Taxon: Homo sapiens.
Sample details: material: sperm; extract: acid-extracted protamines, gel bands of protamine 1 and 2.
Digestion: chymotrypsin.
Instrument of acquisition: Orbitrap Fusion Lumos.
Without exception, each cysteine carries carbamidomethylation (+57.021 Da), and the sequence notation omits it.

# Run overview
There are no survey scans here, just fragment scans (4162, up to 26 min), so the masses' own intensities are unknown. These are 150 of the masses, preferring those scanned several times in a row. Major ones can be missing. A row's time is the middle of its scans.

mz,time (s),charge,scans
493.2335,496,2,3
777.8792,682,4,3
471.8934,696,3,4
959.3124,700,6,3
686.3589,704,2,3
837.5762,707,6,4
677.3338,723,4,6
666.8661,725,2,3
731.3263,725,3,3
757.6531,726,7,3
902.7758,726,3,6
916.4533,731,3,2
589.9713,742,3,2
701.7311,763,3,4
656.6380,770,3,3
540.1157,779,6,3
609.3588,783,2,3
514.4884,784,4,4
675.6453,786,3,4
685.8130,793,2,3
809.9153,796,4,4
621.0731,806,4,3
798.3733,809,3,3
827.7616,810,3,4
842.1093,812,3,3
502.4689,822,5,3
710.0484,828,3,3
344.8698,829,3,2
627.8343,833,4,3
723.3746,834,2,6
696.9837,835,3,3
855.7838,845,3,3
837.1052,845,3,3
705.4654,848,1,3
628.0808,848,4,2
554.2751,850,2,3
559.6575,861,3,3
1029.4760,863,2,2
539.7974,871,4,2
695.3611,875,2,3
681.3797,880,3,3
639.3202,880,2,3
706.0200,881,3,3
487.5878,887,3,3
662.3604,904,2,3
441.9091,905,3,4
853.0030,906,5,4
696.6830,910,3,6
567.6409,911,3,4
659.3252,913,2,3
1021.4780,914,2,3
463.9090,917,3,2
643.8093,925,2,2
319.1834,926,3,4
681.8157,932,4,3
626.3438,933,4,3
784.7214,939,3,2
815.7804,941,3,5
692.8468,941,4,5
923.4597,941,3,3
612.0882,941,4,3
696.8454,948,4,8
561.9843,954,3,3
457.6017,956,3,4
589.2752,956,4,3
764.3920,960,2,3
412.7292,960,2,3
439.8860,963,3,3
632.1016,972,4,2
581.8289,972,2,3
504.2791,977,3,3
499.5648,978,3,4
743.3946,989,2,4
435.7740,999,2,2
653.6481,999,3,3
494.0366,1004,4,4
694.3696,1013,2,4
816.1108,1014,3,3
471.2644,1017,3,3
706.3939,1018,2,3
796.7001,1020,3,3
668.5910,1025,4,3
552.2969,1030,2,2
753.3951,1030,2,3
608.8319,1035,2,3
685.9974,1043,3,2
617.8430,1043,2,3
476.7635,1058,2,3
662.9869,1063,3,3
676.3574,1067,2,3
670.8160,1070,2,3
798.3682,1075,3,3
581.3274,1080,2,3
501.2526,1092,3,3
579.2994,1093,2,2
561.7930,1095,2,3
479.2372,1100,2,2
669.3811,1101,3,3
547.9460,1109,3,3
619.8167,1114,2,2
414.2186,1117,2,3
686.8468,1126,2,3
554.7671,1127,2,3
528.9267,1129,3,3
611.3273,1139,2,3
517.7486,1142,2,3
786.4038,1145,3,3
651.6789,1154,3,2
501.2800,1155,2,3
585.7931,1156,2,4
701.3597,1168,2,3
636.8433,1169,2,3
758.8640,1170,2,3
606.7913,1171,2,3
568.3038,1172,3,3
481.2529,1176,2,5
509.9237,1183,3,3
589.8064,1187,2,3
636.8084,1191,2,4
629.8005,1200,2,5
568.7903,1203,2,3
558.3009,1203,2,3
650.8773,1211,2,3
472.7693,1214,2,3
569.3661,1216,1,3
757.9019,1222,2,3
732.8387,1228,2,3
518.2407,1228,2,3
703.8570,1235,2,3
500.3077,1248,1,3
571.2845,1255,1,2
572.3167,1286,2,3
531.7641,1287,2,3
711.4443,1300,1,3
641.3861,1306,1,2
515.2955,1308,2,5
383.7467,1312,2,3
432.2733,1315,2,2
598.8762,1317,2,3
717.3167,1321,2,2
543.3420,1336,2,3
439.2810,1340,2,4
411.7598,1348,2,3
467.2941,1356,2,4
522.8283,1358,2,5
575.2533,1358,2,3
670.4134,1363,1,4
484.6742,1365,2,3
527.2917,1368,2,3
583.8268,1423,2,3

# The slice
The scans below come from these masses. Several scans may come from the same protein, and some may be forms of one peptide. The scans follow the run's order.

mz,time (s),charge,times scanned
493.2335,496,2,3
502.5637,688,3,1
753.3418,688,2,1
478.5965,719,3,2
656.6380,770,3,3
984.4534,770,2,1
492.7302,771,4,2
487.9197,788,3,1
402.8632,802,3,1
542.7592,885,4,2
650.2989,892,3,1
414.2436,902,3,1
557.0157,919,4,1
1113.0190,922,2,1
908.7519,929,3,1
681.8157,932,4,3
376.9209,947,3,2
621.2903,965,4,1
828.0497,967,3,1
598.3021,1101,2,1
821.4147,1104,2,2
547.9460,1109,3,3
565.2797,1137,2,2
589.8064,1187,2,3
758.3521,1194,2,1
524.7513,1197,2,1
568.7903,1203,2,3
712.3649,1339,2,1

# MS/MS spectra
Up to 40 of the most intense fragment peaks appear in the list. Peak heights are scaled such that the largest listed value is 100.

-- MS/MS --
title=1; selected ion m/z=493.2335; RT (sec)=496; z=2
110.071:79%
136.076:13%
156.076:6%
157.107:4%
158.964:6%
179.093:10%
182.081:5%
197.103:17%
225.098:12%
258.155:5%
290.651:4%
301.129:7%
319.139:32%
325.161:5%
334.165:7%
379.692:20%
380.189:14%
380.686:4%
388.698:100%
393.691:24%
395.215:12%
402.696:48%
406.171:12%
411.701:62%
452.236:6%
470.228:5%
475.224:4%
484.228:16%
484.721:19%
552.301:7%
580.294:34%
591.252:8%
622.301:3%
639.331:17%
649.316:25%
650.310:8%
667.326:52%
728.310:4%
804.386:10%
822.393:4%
Fragment annotation: 110.07 immonium H, 667.33 b6+, 402.70 b7++, 580.29 b5+, 319.14 y2+, 649.32 b6-H2O+, 393.69 b7-H2O++, 484.72 precursor-NH3++, 197.10 SH-CO internal, 639.33 a6+, 484.23 precursor-H2O++, 136.08 immonium Y, 395.22 b3+, 406.17 y3+, 225.10 SH internal, 804.39 b7+, 591.25 y5+, 334.17 b6++, 552.30 a5+, 301.13 y2-H2O+, 452.24 b4+, 325.16 b6-H2O++, 182.08 y1+, 258.16 b2+, 290.65 b5++, 728.31 y6+
First choice: RTHGQSHY (confident)
From: Protamine-2 (PRM2, P04554)

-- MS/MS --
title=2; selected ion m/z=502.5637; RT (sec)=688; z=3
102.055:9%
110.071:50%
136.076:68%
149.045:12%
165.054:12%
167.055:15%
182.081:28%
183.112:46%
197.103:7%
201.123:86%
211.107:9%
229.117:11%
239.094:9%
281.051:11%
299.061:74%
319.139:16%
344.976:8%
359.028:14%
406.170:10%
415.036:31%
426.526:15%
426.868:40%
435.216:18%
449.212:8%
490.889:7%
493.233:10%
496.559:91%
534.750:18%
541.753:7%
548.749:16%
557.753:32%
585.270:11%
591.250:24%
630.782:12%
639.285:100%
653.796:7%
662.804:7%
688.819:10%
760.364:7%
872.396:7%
Compared with scan 1, the neutral mass is about 520.22 Da heavier. Shared peaks include that scan's y1+, y2+, y3+ and y5+. Moved by the same mass, divided by the ion's charge: scan 1's b7++ to 662.80 (b11++ here).
Fragment annotation: 639.29 y10++, 496.56 precursor-H2O+++, 201.12 a2+, 136.08 immonium Y, 110.07 immonium H, 557.75 y9++, 182.08 y1+, 591.25 y5+, 548.75 y9-H2O++, 319.14 y2+, 426.53 y10+++, 585.27 b10-H2O++, 229.12 b2+, 493.23 y8++, 406.17 y3+, 688.82 y11++, 211.11 b2-H2O+, 102.06 a1+, 449.21 b7-H2O++, 653.80 b11-H2O++, 662.80 b11++, 760.36 b6-H2O+, 541.75 b9-H2O++
First choice: EVYERTHGQSHY (confident)
From: Protamine-2 (PRM2, P04554)

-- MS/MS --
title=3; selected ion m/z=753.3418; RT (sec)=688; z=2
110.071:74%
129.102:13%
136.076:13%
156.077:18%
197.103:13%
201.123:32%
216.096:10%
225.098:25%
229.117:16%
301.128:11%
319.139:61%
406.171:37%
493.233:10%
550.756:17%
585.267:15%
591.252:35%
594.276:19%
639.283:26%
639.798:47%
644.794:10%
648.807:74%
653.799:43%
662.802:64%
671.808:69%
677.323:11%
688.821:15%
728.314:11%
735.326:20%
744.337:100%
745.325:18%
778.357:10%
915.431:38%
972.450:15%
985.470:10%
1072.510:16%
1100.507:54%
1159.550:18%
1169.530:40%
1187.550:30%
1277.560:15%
Same neutral mass as scan 2, in a different charge state and at about the same time. Recurring here: scan 2's b2+, b11++, y2+, y3+, y5+, y8++, y10++ and y11++.
Fragment annotation: 744.34 precursor-H2O++, 110.07 immonium H, 662.80 b11++, 319.14 y2+, 1100.51 b9+, 653.80 b11-H2O++, 1169.53 b10-H2O+, 915.43 b7+, 406.17 y3+, 591.25 y5+, 201.12 a2+, 1187.55 b10+, 639.28 y10++, 225.10 SH internal, 594.28 b10++, 1159.55 a10+, 550.76 b9++, 1072.51 a9+, 229.12 b2+, 585.27 b10-H2O++, 688.82 y11++, 972.45 b8+, 1277.56 y10+, 136.08 immonium Y, 197.10 SH-CO internal, 301.13 y2-H2O+, 728.31 y6+, 677.32 b5+, 985.47 y8+, 493.23 y8++, 216.10 QS internal
First choice: EVYERTHGQSHY (confident)
From: Protamine-2 (PRM2, P04554)

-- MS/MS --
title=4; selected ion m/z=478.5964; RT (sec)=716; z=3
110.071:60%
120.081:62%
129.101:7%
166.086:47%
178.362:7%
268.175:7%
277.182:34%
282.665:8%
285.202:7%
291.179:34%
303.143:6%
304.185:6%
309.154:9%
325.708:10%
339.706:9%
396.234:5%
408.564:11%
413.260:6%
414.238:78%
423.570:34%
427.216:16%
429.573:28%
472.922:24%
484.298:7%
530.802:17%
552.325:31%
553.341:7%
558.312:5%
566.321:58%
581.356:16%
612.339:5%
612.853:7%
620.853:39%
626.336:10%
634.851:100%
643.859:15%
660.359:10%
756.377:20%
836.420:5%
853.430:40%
Fragment annotation: 634.85 b11++, 120.08 immonium F, 110.07 immonium H, 566.32 b10++, 166.09 y1+, 853.43 y7+, 291.18 b5++, 472.92 precursor-NH3+++, 756.38 y6+, 530.80 b9++, 581.36 b5+, 427.22 y7++, 626.34 b11-NH3++, 339.71 b6++, 282.67 b5-NH3++, 285.20 b2+, 268.18 b2-NH3+, 303.14 y2+, 413.26 b3+, 396.23 b3-NH3+
First choice: KRQPAPPREAHF (confident)
From: Large ribosomal subunit protein eL21 (RPL21, P46778)

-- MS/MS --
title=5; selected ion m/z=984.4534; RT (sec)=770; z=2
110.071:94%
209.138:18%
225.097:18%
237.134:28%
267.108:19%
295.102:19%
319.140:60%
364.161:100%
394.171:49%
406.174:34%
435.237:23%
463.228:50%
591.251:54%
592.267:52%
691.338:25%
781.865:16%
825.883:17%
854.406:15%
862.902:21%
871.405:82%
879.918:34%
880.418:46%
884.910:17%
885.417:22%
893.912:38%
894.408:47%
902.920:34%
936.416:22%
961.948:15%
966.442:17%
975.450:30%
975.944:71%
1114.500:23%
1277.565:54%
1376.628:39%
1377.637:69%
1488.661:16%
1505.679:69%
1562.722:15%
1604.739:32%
Against scan 2, this peptide measures about 462.22 Da heavier. The peaks in common include that scan's y2+, y3+ and y5+. Moved by the same mass, divided by the ion's charge: that scan's b2+ to 691.34 (b6+ here), b11++ to 893.91 (b15++ here).
Fragment annotation: 364.16 b3+, 110.07 immonium H, 871.41 y14++, 975.94 precursor-NH3++, 1377.64 b11+, 1505.68 y12+, 319.14 y2+, 1277.57 y10+, 591.25 y5+, 592.27 b5+, 463.23 b4+, 894.41 b15++ M+1, 1376.63 y11+, 893.91 b15++, 406.17 y3+, 1604.74 y13+, 975.45 precursor-H2O++, 237.13 HV internal, 691.34 b6+, 435.24 a4+, 1114.50 y9+, 885.42 b15-H2O++ M+1, 267.11 EH internal, 209.14 HV-CO internal, 225.10 SH internal, 884.91 b15-H2O++, 1488.66 y12-NH3+, 781.87 b13++, 1562.72 b13+, 854.41 b7+
First choice: PEHVEVYERTHGQSHY (confident)
From: Protamine-2 (PRM2, P04554)

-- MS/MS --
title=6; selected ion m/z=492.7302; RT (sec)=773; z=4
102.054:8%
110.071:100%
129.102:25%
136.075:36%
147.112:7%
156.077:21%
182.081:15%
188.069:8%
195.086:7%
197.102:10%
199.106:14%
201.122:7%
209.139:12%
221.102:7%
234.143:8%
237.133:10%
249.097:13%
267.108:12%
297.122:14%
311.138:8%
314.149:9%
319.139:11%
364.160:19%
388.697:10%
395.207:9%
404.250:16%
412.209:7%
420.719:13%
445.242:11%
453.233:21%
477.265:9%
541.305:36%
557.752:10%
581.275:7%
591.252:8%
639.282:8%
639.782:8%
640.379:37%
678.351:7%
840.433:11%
The same neutral mass as scan 5, in a different charge state and at about the same time. Recurring here: that scan's b3+, y2+ and y5+.
Fragment annotation: 110.07 immonium H, 136.08 immonium Y, 364.16 b3+, 182.08 y1+, 199.11 a2+, 319.14 y2+, 557.75 y9++, 639.78 y10++ M+1, 102.05 immonium E, 591.25 y5+, 639.28 y10++, 581.28 y14+++
First choice: PEHVEVYERTHGQSHY (fairly confident)
From: Protamine-2 (PRM2, P04554)

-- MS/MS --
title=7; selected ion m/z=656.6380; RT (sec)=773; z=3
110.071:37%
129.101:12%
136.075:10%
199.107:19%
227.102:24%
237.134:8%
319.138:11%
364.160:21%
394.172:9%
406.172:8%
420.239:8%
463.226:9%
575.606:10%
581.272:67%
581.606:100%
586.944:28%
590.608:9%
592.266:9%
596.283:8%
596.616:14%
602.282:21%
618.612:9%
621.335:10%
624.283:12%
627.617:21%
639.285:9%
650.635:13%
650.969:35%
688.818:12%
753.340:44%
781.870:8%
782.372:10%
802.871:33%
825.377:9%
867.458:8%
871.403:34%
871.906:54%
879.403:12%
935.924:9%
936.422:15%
The same neutral mass as scan 5, at another charge and at about the same time. Recurring here: that scan's b3+, b4+, b5+, b13++, y2+, y3+ and y14++.
Fragment annotation: 581.61 y14+++ M+1, 581.27 y14+++, 871.91 y14++ M+1, 753.34 y12++, 110.07 immonium H, 650.97 precursor-NH3+++, 871.40 y14++, 802.87 y13++, 227.10 b2+, 364.16 b3+, 199.11 a2+, 936.42 y15++ M+1, 650.64 precursor-H2O+++, 688.82 y11++, 624.28 y15+++, 319.14 y2+, 136.08 immonium Y, 782.37 b13++ M+1, 592.27 b5+, 935.92 y15++, 825.38 b14++, 639.29 y10++, 463.23 b4+, 406.17 y3+, 781.87 b13++, 237.13 HV internal
First choice: PEHVEVYERTHGQSHY (confident)
From: Protamine-2 (PRM2, P04554)

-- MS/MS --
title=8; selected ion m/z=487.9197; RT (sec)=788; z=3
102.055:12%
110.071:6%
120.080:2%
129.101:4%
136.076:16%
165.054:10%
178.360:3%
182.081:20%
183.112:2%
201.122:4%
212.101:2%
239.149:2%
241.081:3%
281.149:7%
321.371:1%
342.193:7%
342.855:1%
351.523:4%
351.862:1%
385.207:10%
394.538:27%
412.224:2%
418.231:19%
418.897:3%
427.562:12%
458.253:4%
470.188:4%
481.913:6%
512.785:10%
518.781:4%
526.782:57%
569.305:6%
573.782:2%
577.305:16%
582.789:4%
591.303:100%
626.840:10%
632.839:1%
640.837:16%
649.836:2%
Fragment annotation: 591.30 b10++, 526.78 b9++, 182.08 y1+, 136.08 immonium Y, 640.84 b11++, 102.06 immonium E, 281.15 y2+, 110.07 immonium H, 481.91 precursor-H2O+++, 458.25 b8++, 201.12 SL internal, 582.79 b10-NH3++, 183.11 SL-H2O internal, 239.15 b2-NH3+, 120.08 b2-NH3++
First choice: VRSLSERSHEVY (fairly confident)
From: Protamine-2 (PRM2, P04554)

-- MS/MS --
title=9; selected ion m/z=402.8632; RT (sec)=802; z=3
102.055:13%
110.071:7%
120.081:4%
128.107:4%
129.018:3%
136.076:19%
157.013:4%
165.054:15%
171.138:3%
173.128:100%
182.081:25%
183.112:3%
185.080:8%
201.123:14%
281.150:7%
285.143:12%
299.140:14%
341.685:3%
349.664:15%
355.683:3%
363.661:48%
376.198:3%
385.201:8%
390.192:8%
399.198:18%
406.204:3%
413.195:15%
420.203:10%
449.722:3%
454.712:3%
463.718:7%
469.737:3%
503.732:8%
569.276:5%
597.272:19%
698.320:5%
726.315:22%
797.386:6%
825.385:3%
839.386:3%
Compared with scan 8, this peptide measures about 255.17 Da lighter. The peaks in common include that scan's y1+ and y2+. Shifted by that mass, divided by the ion's charge: that scan's b9++ to 399.20 (b7++ here), b10++ to 463.72 (b8++ here).
Fragment annotation: 173.13 a2+, 182.08 y1+, 136.08 immonium Y, 399.20 b7++, 201.12 b2+, 102.06 immonium E, 390.19 b7-H2O++, 503.73 y8++, 110.07 immonium H, 281.15 y2+, 463.72 b8++, 797.39 b7+, 183.11 b2-H2O+, 454.71 b8-H2O++
First choice: SLSERSHEVY (fairly confident)
From: Protamine-2 (PRM2, P04554)

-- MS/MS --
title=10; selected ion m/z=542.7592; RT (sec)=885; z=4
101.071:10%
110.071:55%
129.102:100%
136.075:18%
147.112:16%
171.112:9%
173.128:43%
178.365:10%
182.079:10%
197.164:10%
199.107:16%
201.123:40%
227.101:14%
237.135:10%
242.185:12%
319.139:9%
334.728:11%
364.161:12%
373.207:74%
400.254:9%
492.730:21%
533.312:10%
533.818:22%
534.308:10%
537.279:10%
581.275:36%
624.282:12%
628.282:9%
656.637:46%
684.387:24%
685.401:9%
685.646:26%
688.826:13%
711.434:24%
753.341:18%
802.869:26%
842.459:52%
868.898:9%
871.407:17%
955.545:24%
Against scan 7, the neutral mass is about 200.12 Da heavier. Recurring here: scan 7's y2+, y11++, y12++, y13++, y14++, y14+++ and y15+++.
Fragment annotation: 110.07 immonium H, 656.64 y16+++, 173.13 a2+, 201.12 b2+, 581.28 y14+++, 802.87 y13++, 685.65 y17+++, 492.73 y16++++, 136.08 immonium Y, 753.34 y12++, 871.41 y14++, 199.11 PE-CO internal, 227.10 PE internal, 688.83 y11++, 624.28 y15+++, 364.16 PEH internal, 182.08 y1+, 101.07 immonium Q, 237.14 HV internal, 319.14 y2+
First choice: LSPEHVEVYERTHGQSHY (confident)
From: Protamine-2 (PRM2, P04554)

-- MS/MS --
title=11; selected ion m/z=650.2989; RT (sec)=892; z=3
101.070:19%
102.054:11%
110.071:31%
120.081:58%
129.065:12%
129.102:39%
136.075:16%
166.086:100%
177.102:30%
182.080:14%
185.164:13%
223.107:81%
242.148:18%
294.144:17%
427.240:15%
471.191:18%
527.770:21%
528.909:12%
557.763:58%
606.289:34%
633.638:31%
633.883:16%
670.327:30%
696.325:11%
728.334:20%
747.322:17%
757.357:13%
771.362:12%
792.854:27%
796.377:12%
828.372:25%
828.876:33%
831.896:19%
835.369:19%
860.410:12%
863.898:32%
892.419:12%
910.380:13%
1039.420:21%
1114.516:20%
Fragment annotation: 166.09 y1+, 223.11 y2+, 120.08 immonium F, 557.76 b11++, 606.29 b12++, 828.88 b16++ M+1, 863.90 b17++, 670.33 b7+, 792.85 b15++, 828.37 b16++, 1114.52 b11+, 728.33 b14++, 101.07 AG-CO internal, 835.37 y8+, 471.19 PPM[+15.9949]E internal, 294.14 y3+, 427.24 b4+, 757.36 b8+, 771.36 y8-CH4SO+, 129.07 AG internal, 102.05 immonium E
First choice: RGNVAGDSKNDPPM[+15.9949]EAAGF (fairly confident)
From: Elongation factor 1-alpha 1 (EEF1A1, P68104) (or a close relative)

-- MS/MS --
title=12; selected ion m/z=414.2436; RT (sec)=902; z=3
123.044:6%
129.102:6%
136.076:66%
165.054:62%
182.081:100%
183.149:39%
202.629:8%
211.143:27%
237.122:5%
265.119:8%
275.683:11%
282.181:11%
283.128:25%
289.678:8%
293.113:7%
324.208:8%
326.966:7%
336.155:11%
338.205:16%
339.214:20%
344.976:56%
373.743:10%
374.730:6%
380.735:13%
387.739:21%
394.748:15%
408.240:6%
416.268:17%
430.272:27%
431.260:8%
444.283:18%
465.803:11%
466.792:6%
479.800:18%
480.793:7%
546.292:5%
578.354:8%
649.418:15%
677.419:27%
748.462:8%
Fragment annotation: 182.08 y1+, 136.08 immonium Y, 183.15 PL-CO internal, 211.14 PL internal, 677.42 b6+, 283.13 y2+, 387.74 b7++, 339.21 b6++, 479.80 b9++, 444.28 b8++, 336.16 y3-H2O+, 282.18 PLA internal, 578.35 b5+, 265.12 y2-H2O+, 289.68 b5++, 202.63 b3-H2O++, 408.24 precursor-H2O+++, 546.29 y5-H2O+
First choice: RKHGVVPLATY (confident)
From: Large ribosomal subunit protein eL21 (RPL21, P46778)

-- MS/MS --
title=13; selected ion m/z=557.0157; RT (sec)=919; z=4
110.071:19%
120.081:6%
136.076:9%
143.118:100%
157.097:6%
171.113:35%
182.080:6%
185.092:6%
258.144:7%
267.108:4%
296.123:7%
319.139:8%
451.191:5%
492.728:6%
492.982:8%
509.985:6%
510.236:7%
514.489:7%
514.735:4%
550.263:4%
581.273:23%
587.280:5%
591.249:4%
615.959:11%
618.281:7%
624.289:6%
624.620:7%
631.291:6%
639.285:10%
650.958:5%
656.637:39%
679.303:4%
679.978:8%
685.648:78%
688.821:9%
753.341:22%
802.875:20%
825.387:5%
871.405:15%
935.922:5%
Compared with scan 10, this peptide measures about 57.03 Da heavier. Recurring here: that scan's y12++, y13++, y14++, y14+++, y15+++, y16+++, y16++++ and y17+++. Moved by the same mass: scan 10's b2+ to 258.14 (b3+ here).
Fragment annotation: 143.12 a2+, 685.65 y17+++, 656.64 y16+++, 171.11 b2+, 581.27 y14+++, 753.34 y12++, 802.88 y13++, 110.07 immonium H, 871.41 y14++, 639.29 y10++, 136.08 immonium Y, 688.82 y11++, 492.98 y16++++ M+1, 319.14 y2+, 624.62 y15+++ M+1, 258.14 b3+, 514.49 y17++++, 157.10 SP-CO internal, 182.08 y1+, 185.09 SP internal, 492.73 y16++++, 624.29 y15+++, 935.92 y15++, 451.19 SPEH internal, 591.25 y5+, 514.74 y17++++ M+1, 267.11 EH internal, 550.26 YERT internal
First choice: GLSPEHVEVYERTHGQSHY (confident)
From: Protamine-2 (PRM2, P04554)

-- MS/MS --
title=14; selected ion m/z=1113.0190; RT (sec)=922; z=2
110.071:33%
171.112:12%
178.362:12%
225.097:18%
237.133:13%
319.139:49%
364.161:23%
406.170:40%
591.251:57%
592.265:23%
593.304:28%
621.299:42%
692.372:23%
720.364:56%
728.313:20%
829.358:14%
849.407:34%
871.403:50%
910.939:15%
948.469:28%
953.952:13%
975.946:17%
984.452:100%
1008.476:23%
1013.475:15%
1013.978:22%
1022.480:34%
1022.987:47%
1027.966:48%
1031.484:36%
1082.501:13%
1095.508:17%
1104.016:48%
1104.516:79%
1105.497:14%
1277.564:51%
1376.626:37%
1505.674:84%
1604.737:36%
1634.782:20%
Same neutral mass as scan 13, in a different charge state and at about the same time. Shared peaks include that scan's b2+, y2+, y5+ and y14++.
Fragment annotation: 984.45 y16++, 1505.67 y12+, 1104.52 precursor-NH3++, 591.25 y5+, 720.36 b7+, 1277.56 y10+, 871.40 y14++, 319.14 y2+, 1104.02 precursor-H2O++, 1027.97 y17++, 1022.99 b18++ M+1, 621.30 b6+, 406.17 y3+, 1376.63 y11+, 1604.74 y13+, 1022.48 b18++, 849.41 b8+, 110.07 immonium H, 593.30 a6+, 948.47 b9+, 692.37 a7+, 364.16 PEH internal, 1013.98 b18-NH3++, 1634.78 b14+, 728.31 y6+, 225.10 SH internal, 975.95 y16-NH3++, 1013.48 b18-H2O++, 829.36 y7+, 953.95 b17++, 237.13 HV internal, 171.11 b2+
First choice: GLSPEHVEVYERTHGQSHY (confident)
From: Protamine-2 (PRM2, P04554)

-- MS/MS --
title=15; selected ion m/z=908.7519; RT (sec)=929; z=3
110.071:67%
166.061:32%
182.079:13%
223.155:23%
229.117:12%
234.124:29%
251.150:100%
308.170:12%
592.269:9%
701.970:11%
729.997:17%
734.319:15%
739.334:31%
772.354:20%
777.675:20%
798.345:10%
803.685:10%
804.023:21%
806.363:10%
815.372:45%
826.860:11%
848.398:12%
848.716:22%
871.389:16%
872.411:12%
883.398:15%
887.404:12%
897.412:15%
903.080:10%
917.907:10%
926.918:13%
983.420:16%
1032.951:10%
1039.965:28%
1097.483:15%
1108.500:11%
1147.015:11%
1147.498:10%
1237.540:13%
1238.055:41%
Fragment annotation: 251.15 b2+, 110.07 immonium H, 1039.97 b19++, 223.16 a2+, 734.32 b13++, 883.40 b16++, 926.92 b17++, 1237.54 y22++, 182.08 y1+, 887.40 b8+, 229.12 VE internal, 872.41 y7+, 308.17 b3+, 826.86 b15++, 1108.50 b20++, 917.91 b17-H2O++, 806.36 y21+++, 903.08 precursor-NH3+++, 798.35 b14++, 592.27 PEHVE internal
First choice: LHGQEQGHHGQEEQGLSPEHVEVY (fairly confident)
From: Protamine-2 (PRM2, P04554)

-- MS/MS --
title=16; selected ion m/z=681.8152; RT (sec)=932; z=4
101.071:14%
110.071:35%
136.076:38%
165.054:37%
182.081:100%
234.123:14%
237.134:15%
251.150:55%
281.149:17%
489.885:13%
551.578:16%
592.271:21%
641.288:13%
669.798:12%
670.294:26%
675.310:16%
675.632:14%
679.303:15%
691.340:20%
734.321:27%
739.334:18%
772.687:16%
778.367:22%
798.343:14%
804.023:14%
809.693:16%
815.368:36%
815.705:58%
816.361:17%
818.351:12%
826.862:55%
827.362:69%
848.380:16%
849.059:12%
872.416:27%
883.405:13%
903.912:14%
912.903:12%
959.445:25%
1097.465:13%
Same neutral mass as scan 15, at another charge and at about the same time. Recurring here: scan 15's b2+, b13++, b14++, b15++, b16++, y1+ and y7+.
Fragment annotation: 182.08 y1+, 827.36 b15++ M+1, 815.71 b22+++ M+1, 826.86 b15++, 251.15 b2+, 136.08 immonium Y, 815.37 b22+++, 110.07 immonium H, 734.32 b13++, 872.42 y7+, 959.45 y8+, 592.27 PEHVE internal, 691.34 PEHVEV internal, 739.33 b20+++, 281.15 y2+, 551.58 b15+++, 237.13 HV internal, 101.07 immonium Q, 798.34 b14++, 489.89 b13+++, 883.41 b16++, 669.80 b12++, 818.35 b15-NH3++
First choice: LHGQEQGHHGQEEQGLSPEHVEVY (fairly confident)
From: Protamine-2 (PRM2, P04554)

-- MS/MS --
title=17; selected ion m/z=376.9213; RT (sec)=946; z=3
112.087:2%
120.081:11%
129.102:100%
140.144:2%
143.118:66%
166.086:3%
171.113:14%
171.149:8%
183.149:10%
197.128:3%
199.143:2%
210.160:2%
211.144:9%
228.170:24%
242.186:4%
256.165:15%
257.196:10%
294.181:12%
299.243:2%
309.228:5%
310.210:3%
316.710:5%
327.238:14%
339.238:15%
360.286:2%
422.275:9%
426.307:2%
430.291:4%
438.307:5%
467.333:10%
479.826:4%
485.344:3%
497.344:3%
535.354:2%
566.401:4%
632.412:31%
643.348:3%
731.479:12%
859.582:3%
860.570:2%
Fragment annotation: 143.12 a2+, 632.41 y5+, 228.17 VK internal, 339.24 PLK internal, 171.11 b2+, 327.24 VVK internal, 294.18 y2+, 731.48 y6+, 120.08 immonium F, 183.15 PL-CO internal, 257.20 KK internal, 467.33 PLKK internal, 211.14 PL internal, 422.28 y3+, 171.15 VV-CO internal, 316.71 y5++, 438.31 KVPL internal, 242.19 a3+, 430.29 y7++, 479.83 y8++, 497.34 b5+, 197.13 VP internal, 166.09 y1+, 310.21 VPL internal, 859.58 y7+, 426.31 VVKV internal, 199.14 VV internal, 535.35 y4+
First choice: AVVKVPLKKF (confident)
From: Gastricsin (PGC, P20142)

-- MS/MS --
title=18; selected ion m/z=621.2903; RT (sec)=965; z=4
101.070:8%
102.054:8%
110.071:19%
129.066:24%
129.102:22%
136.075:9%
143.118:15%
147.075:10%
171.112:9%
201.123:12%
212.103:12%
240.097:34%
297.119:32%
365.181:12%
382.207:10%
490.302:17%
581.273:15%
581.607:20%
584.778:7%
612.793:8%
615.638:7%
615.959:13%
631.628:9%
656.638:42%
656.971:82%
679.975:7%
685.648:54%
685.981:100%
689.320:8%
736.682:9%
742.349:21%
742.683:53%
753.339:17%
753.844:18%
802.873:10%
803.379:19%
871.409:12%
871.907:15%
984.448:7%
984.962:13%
Relative to scan 13, the neutral mass is about 257.10 Da heavier. The peaks in common include that scan's y12++, y13++, y14++, y14+++, y16+++ and y17+++.
Fragment annotation: 685.98 y17+++ M+1, 656.97 y16+++ M+1, 685.65 y17+++, 742.68 y19+++ M+1, 656.64 y16+++, 240.10 b2-H2O+, 297.12 b3-H2O+, 742.35 y19+++, 581.61 y14+++ M+1, 803.38 y13++ M+1, 110.07 immonium H, 753.84 y12++ M+1, 753.34 y12++, 581.27 y14+++, 871.91 y14++ M+1, 871.41 y14++, 802.87 y13++, 136.08 immonium Y, 101.07 immonium Q, 102.05 a1+, 984.45 y16++
First choice: EQGLSPEHVEVYERTHGQSHY (fairly confident)
From: Protamine-2 (PRM2, P04554)

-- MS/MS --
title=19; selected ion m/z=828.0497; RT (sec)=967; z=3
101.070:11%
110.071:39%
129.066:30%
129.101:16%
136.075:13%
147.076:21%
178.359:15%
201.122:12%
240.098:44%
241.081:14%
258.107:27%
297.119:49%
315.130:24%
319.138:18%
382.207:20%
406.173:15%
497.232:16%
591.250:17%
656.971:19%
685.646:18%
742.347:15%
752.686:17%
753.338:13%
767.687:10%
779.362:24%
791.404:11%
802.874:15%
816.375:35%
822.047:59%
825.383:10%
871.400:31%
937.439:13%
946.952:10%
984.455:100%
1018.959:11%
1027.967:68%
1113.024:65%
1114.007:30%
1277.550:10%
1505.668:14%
Same neutral mass as scan 18, in a different charge state and at about the same time. The peaks in common include that scan's y12++, y13++, y14++, y16++ and y19+++.
Fragment annotation: 984.46 y16++, 1027.97 y17++, 1113.02 y19++, 822.05 precursor-H2O+++, 297.12 b3-H2O+, 240.10 b2-H2O+, 110.07 immonium H, 871.40 y14++, 258.11 b2+, 315.13 b3+, 319.14 y2+, 591.25 y5+, 497.23 b5-H2O+, 802.87 y13++, 406.17 y3+, 742.35 y19+++, 241.08 b2-NH3+, 1505.67 y12+, 753.34 y12++, 937.44 b16-H2O++, 136.08 immonium Y, 201.12 LS internal, 101.07 immonium Q, 1018.96 y17-H2O++, 1277.55 y10+
First choice: EQGLSPEHVEVYERTHGQSHY (confident)
From: Protamine-2 (PRM2, P04554)

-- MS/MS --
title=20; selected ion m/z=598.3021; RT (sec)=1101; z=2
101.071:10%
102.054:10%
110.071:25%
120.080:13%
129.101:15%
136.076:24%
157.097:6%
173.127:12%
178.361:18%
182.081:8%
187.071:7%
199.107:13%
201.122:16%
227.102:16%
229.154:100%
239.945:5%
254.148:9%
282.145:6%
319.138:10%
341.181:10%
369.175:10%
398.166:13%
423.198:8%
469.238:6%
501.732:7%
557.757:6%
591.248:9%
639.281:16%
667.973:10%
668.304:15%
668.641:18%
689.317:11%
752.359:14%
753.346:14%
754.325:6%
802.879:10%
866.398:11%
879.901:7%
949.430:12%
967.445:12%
Fragment annotation: 229.15 y2+, 110.07 immonium H, 752.36 b7+, 949.43 b9-H2O+, 967.45 b9+, 866.40 b8+, 423.20 b4+
First choice: VDAHTDINTPL (confident)
From: Arginase-1 (ARG1, P05089)

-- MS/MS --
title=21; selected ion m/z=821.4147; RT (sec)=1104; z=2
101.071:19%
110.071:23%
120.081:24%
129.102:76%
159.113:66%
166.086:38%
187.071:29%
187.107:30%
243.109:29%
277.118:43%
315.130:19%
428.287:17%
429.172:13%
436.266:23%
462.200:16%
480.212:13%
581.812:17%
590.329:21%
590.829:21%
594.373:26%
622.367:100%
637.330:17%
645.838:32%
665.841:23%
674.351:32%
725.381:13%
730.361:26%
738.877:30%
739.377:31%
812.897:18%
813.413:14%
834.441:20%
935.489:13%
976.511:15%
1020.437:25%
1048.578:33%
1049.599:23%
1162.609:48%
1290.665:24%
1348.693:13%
Fragment annotation: 622.37 b6+, 159.11 a2+, 1162.61 b11+, 277.12 y2-H2O+, 166.09 y1+, 1048.58 b10+, 674.35 b13++, 645.84 b12++, 739.38 b14++ M+1, 187.11 b2+, 738.88 b14++, 243.11 NQ internal, 187.07 GE internal, 730.36 b14-NH3++, 594.37 a6+, 120.08 immonium F, 1290.67 b12+, 110.07 immonium H, 665.84 b13-NH3++, 436.27 KLGH internal, 834.44 b8+, 101.07 immonium Q, 315.13 QGE internal, 812.90 precursor-NH3++, 428.29 b4+, 637.33 b12-NH3++, 581.81 b11++, 462.20 y4-H2O+, 429.17 NQGE internal, 935.49 b9+, 480.21 y4+
First choice: SVKLGHPDTLNQGEF (confident)
From: Protein S100-A9 (S100A9, P06702)

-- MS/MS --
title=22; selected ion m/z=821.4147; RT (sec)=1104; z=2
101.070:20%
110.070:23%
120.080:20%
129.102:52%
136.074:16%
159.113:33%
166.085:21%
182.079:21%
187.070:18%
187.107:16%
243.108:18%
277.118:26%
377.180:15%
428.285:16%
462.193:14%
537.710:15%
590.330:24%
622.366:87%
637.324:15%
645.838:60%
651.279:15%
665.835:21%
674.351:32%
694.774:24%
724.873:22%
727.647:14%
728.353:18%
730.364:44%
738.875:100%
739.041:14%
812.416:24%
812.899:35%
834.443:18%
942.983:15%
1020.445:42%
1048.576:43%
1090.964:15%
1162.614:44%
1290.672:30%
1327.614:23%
The same precursor as scan 21 and at about the same time. Shared peaks include that scan's b8+, b10+, b11+, b12+, b12++, b13++, b14++ and y1+.
Fragment annotation: 738.88 b14++, 622.37 b6+, 645.84 b12++, 1162.61 b11+, 730.36 b14-NH3++, 1048.58 b10+, 1020.45 y9+, 812.90 precursor-NH3++, 159.11 a2+, 674.35 b13++, 1290.67 b12+, 277.12 y2-H2O+, 812.42 precursor-H2O++, 1327.61 y12+, 110.07 immonium H, 665.84 b13-NH3++, 166.09 y1+, 101.07 immonium Q, 120.08 immonium F, 834.44 b8+, 243.11 NQ internal, 728.35 y13++, 187.07 GE internal, 428.29 b4+, 187.11 b2+, 637.32 b12-NH3++, 462.19 y4-H2O+
First choice: SVKLGHPDTLNQGEF (confident)
From: Protein S100-A9 (S100A9, P06702)

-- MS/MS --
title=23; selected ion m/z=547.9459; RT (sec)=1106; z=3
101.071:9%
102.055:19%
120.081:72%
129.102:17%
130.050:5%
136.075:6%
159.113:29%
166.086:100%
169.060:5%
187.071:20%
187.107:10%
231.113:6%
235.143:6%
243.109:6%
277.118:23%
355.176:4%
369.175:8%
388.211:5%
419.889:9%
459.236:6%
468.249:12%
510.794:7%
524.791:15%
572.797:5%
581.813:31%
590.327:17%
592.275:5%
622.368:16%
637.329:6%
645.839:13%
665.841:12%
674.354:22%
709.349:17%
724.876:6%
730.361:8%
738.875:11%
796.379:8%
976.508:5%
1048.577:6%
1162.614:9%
Same neutral mass as scan 21, in a different charge state and at about the same time. Recurring here: scan 21's b6+, b10+, b11+, b11++, b12++, b13++, b14++ and y1+.
Fragment annotation: 166.09 y1+, 120.08 immonium F, 581.81 b11++, 159.11 a2+, 277.12 y2-H2O+, 674.35 b13++, 187.07 GE internal, 102.06 immonium E, 622.37 b6+, 524.79 b10++, 645.84 b12++, 468.25 b9++, 665.84 b13-NH3++, 738.88 b14++, 187.11 b2+, 1162.61 b11+, 101.07 immonium Q, 730.36 b14-NH3++, 1048.58 b10+, 637.33 b12-NH3++, 243.11 NQ internal, 169.06 GE-H2O internal
First choice: SVKLGHPDTLNQGEF (confident)
From: Protein S100-A9 (S100A9, P06702)

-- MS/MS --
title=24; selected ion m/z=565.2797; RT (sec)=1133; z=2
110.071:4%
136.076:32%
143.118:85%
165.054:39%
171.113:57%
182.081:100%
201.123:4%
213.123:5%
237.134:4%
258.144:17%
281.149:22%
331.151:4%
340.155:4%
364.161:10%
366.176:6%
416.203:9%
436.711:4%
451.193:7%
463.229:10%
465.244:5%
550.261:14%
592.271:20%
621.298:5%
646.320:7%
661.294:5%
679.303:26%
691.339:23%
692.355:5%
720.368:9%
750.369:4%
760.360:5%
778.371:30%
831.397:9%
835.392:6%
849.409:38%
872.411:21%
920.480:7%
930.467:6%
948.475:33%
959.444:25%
Compared with scan 14, the neutral mass is about 1095.48 Da lighter. Recurring here: scan 14's b2+, b6+, b7+, b8+ and b9+. Moved by the same mass, divided by the ion's charge: scan 14's y10+ to 182.08 (y1+ here), y11+ to 281.15 (y2+ here), y16++ to 436.71 (y7++ here).
Fragment annotation: 182.08 y1+, 143.12 a2+, 171.11 b2+, 849.41 b8+, 948.48 b9+, 136.08 immonium Y, 959.44 y8+, 691.34 PEHVEV internal, 281.15 y2+, 872.41 y7+, 592.27 PEHVE internal, 258.14 b3+, 364.16 PEH internal, 463.23 PEHV internal, 416.20 b8-H2O++, 831.40 b8-H2O+, 720.37 b7+, 920.48 a9+, 451.19 SPEH internal, 646.32 y5+, 930.47 b9-H2O+, 366.18 EHV internal, 465.24 HVEV internal, 621.30 b6+, 436.71 y7++, 110.07 immonium H, 237.13 HV internal, 201.12 LS internal
First choice: GLSPEHVEVY (confident)
From: Protamine-2 (PRM2, P04554)

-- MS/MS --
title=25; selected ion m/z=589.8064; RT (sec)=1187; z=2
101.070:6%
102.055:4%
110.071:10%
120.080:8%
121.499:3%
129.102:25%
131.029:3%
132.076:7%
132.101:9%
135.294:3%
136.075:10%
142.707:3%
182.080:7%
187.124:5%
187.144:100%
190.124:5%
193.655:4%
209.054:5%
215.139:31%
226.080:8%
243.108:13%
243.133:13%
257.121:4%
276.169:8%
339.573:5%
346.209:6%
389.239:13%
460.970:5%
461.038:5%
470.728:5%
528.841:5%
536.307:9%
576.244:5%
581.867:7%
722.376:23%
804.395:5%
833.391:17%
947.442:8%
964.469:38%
Fragment annotation: 187.14 a2+, 964.47 y8+, 215.14 b2+, 722.38 y6+, 389.24 y3+, 243.13 y2-H2O+, 243.11 NQ internal, 536.31 y4+, 132.10 y1+, 947.44 y8-NH3+, 276.17 FK internal, 120.08 immonium F, 101.07 immonium Q, 102.06 immonium E
First choice: TLNQGEFKEL (confident)
From: Protein S100-A9 (S100A9, P06702)

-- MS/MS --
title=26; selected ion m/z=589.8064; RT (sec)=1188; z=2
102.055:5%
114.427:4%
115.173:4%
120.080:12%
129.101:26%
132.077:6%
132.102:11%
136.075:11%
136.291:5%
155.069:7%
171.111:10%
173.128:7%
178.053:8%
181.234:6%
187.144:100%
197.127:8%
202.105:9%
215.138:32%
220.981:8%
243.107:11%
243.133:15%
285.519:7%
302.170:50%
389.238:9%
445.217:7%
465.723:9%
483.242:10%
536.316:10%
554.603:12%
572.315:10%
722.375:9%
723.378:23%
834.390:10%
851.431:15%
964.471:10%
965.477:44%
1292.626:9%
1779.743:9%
The same precursor as scan 25 and at about the same time. The peaks in common include that scan's b2+, y1+, y3+, y6+ and y8+.
Fragment annotation: 187.14 a2+, 215.14 b2+, 243.13 y2-H2O+, 120.08 immonium F, 132.10 y1+, 964.47 y8+, 722.38 y6+, 389.24 y3+, 197.13 b2-H2O+, 102.06 immonium E
First choice: TLNQGEFKEL (confident)
From: Protein S100-A9 (S100A9, P06702)

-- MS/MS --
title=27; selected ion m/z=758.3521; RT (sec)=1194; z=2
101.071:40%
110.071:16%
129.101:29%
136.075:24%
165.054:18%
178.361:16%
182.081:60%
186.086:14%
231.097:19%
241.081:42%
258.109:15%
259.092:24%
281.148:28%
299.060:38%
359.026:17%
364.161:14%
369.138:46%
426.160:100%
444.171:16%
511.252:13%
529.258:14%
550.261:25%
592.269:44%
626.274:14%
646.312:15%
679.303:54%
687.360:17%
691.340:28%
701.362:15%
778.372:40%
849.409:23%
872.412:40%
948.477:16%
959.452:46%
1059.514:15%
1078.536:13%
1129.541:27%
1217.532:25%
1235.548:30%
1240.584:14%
Compared with scan 24, this peptide measures about 386.14 Da heavier. Recurring here: scan 24's y1+, y2+, y5+, y7+ and y8+. Moved by the same mass: scan 24's b8+ to 1235.55 (b11+ here).
Fragment annotation: 426.16 b4-H2O+, 182.08 y1+, 369.14 b3-H2O+, 959.45 y8+, 592.27 PEHVE internal, 241.08 b2-H2O+, 872.41 y7+, 101.07 immonium Q, 1235.55 b11+, 281.15 y2+, 691.34 PEHVEV internal, 1129.54 y10+, 1217.53 b11-H2O+, 136.08 immonium Y, 259.09 b2+, 231.10 a2+, 110.07 immonium H, 444.17 b4+, 258.11 EQ internal, 646.31 y5+, 626.27 b6-H2O+, 1240.58 y11-NH3+, 364.16 PEH internal, 186.09 QG internal
First choice: EEQGLSPEHVEVY (confident)
From: Protamine-2 (PRM2, P04554)

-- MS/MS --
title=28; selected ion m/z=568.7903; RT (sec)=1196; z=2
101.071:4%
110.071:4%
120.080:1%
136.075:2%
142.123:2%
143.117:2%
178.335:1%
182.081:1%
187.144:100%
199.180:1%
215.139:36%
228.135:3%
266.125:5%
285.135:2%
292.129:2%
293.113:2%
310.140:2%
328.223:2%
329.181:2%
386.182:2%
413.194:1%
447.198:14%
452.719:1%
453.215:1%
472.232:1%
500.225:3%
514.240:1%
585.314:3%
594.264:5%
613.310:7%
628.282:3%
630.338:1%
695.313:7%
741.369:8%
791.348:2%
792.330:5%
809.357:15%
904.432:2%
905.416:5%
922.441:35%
Fragment annotation: 187.14 a2+, 215.14 b2+, 922.44 y7+, 809.36 y6+, 447.20 y3+, 695.31 y5+, 792.33 y6-NH3+, 905.42 y7-NH3+, 594.26 y4+, 266.13 HQ internal, 101.07 immonium Q, 110.07 immonium H, 500.23 NTFH internal, 228.14 IN internal, 328.22 b3+, 293.11 y2-NH3+, 292.13 y2-H2O+, 285.14 FH internal, 310.14 y2+, 904.43 y7-H2O+, 386.18 TFH internal, 329.18 INT internal, 791.35 y6-H2O+, 136.08 immonium Y, 413.19 FHQ internal, 452.72 y7-H2O++, 120.08 immonium F, 182.08 y1+, 453.22 y7-NH3++, 514.24 TFHQ internal
First choice: TIINTFHQY (confident)
From: Protein S100-A9 (S100A9, P06702)

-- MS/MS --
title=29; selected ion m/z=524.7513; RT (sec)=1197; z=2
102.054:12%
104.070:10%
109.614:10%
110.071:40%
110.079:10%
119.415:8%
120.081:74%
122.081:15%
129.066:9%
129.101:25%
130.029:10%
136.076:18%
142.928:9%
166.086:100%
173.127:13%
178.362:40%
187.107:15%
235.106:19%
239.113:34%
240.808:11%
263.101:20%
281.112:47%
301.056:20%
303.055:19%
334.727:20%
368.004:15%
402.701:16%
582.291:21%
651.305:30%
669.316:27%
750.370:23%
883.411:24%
Fragment annotation: 166.09 y1+, 120.08 immonium F, 281.11 y2+, 110.07 immonium H, 239.11 b2+, 651.31 b6-H2O+, 669.32 b6+, 883.41 b8+, 750.37 b7-H2O+, 582.29 b5+, 263.10 y2-H2O+, 187.11 SV internal, 102.05 immonium E
First choice: HTTIESVDF (confident)
From: Serpin B12 (SERPINB12, Q96P63)

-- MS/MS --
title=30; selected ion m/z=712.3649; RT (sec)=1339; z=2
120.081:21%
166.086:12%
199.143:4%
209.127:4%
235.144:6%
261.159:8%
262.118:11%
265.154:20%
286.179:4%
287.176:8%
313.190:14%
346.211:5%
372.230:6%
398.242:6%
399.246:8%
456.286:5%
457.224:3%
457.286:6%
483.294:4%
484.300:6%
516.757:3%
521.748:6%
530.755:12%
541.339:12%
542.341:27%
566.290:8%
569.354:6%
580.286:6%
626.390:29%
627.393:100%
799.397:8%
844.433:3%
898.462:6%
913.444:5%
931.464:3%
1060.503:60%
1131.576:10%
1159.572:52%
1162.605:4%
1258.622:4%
Fragment annotation: 1060.50 b9+, 1159.57 b10+, 120.08 immonium F, 265.15 y2+, 166.09 y1+, 530.76 b9++, 262.12 b2+, 1131.58 a10+, 521.75 b9-H2O++, 346.21 y3-H2O+, 913.44 b8-H2O+, 1162.61 y10+, 199.14 VV internal, 931.46 b8+, 844.43 b7+
First choice: FNPRLDTSEVVF (confident)
From: Galectin-7 (LGALS7, P47929)

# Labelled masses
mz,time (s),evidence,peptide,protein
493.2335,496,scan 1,RTHGQSHY,PRM2
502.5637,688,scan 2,EVYERTHGQSHY,PRM2
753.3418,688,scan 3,EVYERTHGQSHY,PRM2
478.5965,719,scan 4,KRQPAPPREAHF,RPL21
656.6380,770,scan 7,PEHVEVYERTHGQSHY,PRM2
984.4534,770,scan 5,PEHVEVYERTHGQSHY,PRM2
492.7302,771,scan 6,PEHVEVYERTHGQSHY,PRM2
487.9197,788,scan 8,VRSLSERSHEVY,PRM2
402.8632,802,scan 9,SLSERSHEVY,PRM2
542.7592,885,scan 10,LSPEHVEVYERTHGQSHY,PRM2
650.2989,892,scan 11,RGNVAGDSKNDPPM[+15.9949]EAAGF,EEF1A1 (or a close relative)
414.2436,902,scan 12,RKHGVVPLATY,RPL21
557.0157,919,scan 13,GLSPEHVEVYERTHGQSHY,PRM2
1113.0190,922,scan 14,GLSPEHVEVYERTHGQSHY,PRM2
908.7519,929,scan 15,LHGQEQGHHGQEEQGLSPEHVEVY,PRM2
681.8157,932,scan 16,LHGQEQGHHGQEEQGLSPEHVEVY,PRM2
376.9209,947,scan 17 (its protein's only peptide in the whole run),AVVKVPLKKF,PGC (rests on one peptide)
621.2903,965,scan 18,EQGLSPEHVEVYERTHGQSHY,PRM2
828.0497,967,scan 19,EQGLSPEHVEVYERTHGQSHY,PRM2
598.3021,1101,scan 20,VDAHTDINTPL,ARG1
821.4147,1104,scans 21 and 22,SVKLGHPDTLNQGEF,S100A9
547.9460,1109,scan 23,SVKLGHPDTLNQGEF,S100A9
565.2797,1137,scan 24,GLSPEHVEVY,PRM2
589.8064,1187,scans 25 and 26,TLNQGEFKEL,S100A9
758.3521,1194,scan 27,EEQGLSPEHVEVY,PRM2
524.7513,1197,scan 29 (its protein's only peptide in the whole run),HTTIESVDF,SERPINB12 (rests on one peptide)
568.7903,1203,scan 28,TIINTFHQY,S100A9
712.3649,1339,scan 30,FNPRLDTSEVVF,LGALS7

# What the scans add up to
- Scans 1, 2, 3, 5, 6, 7, 8, 9, 10, 13, 14, 15, 16, 18, 19, 24 and 27: 11 peptides of Protamine-2 (PRM2, P04554). These scans cover residues 6-17 and 21-53 of its 102 residues.
- Scans 4 and 12: 2 peptides of Large ribosomal subunit protein eL21 (RPL21, P46778). These scans cover residues 20-30 and 129-140 of its 160 residues.
- Scans 21, 22, 23, 25, 26 and 28: 3 peptides of Protein S100-A9 (S100A9, P06702). These scans cover residues 14-40 of its 114 residues.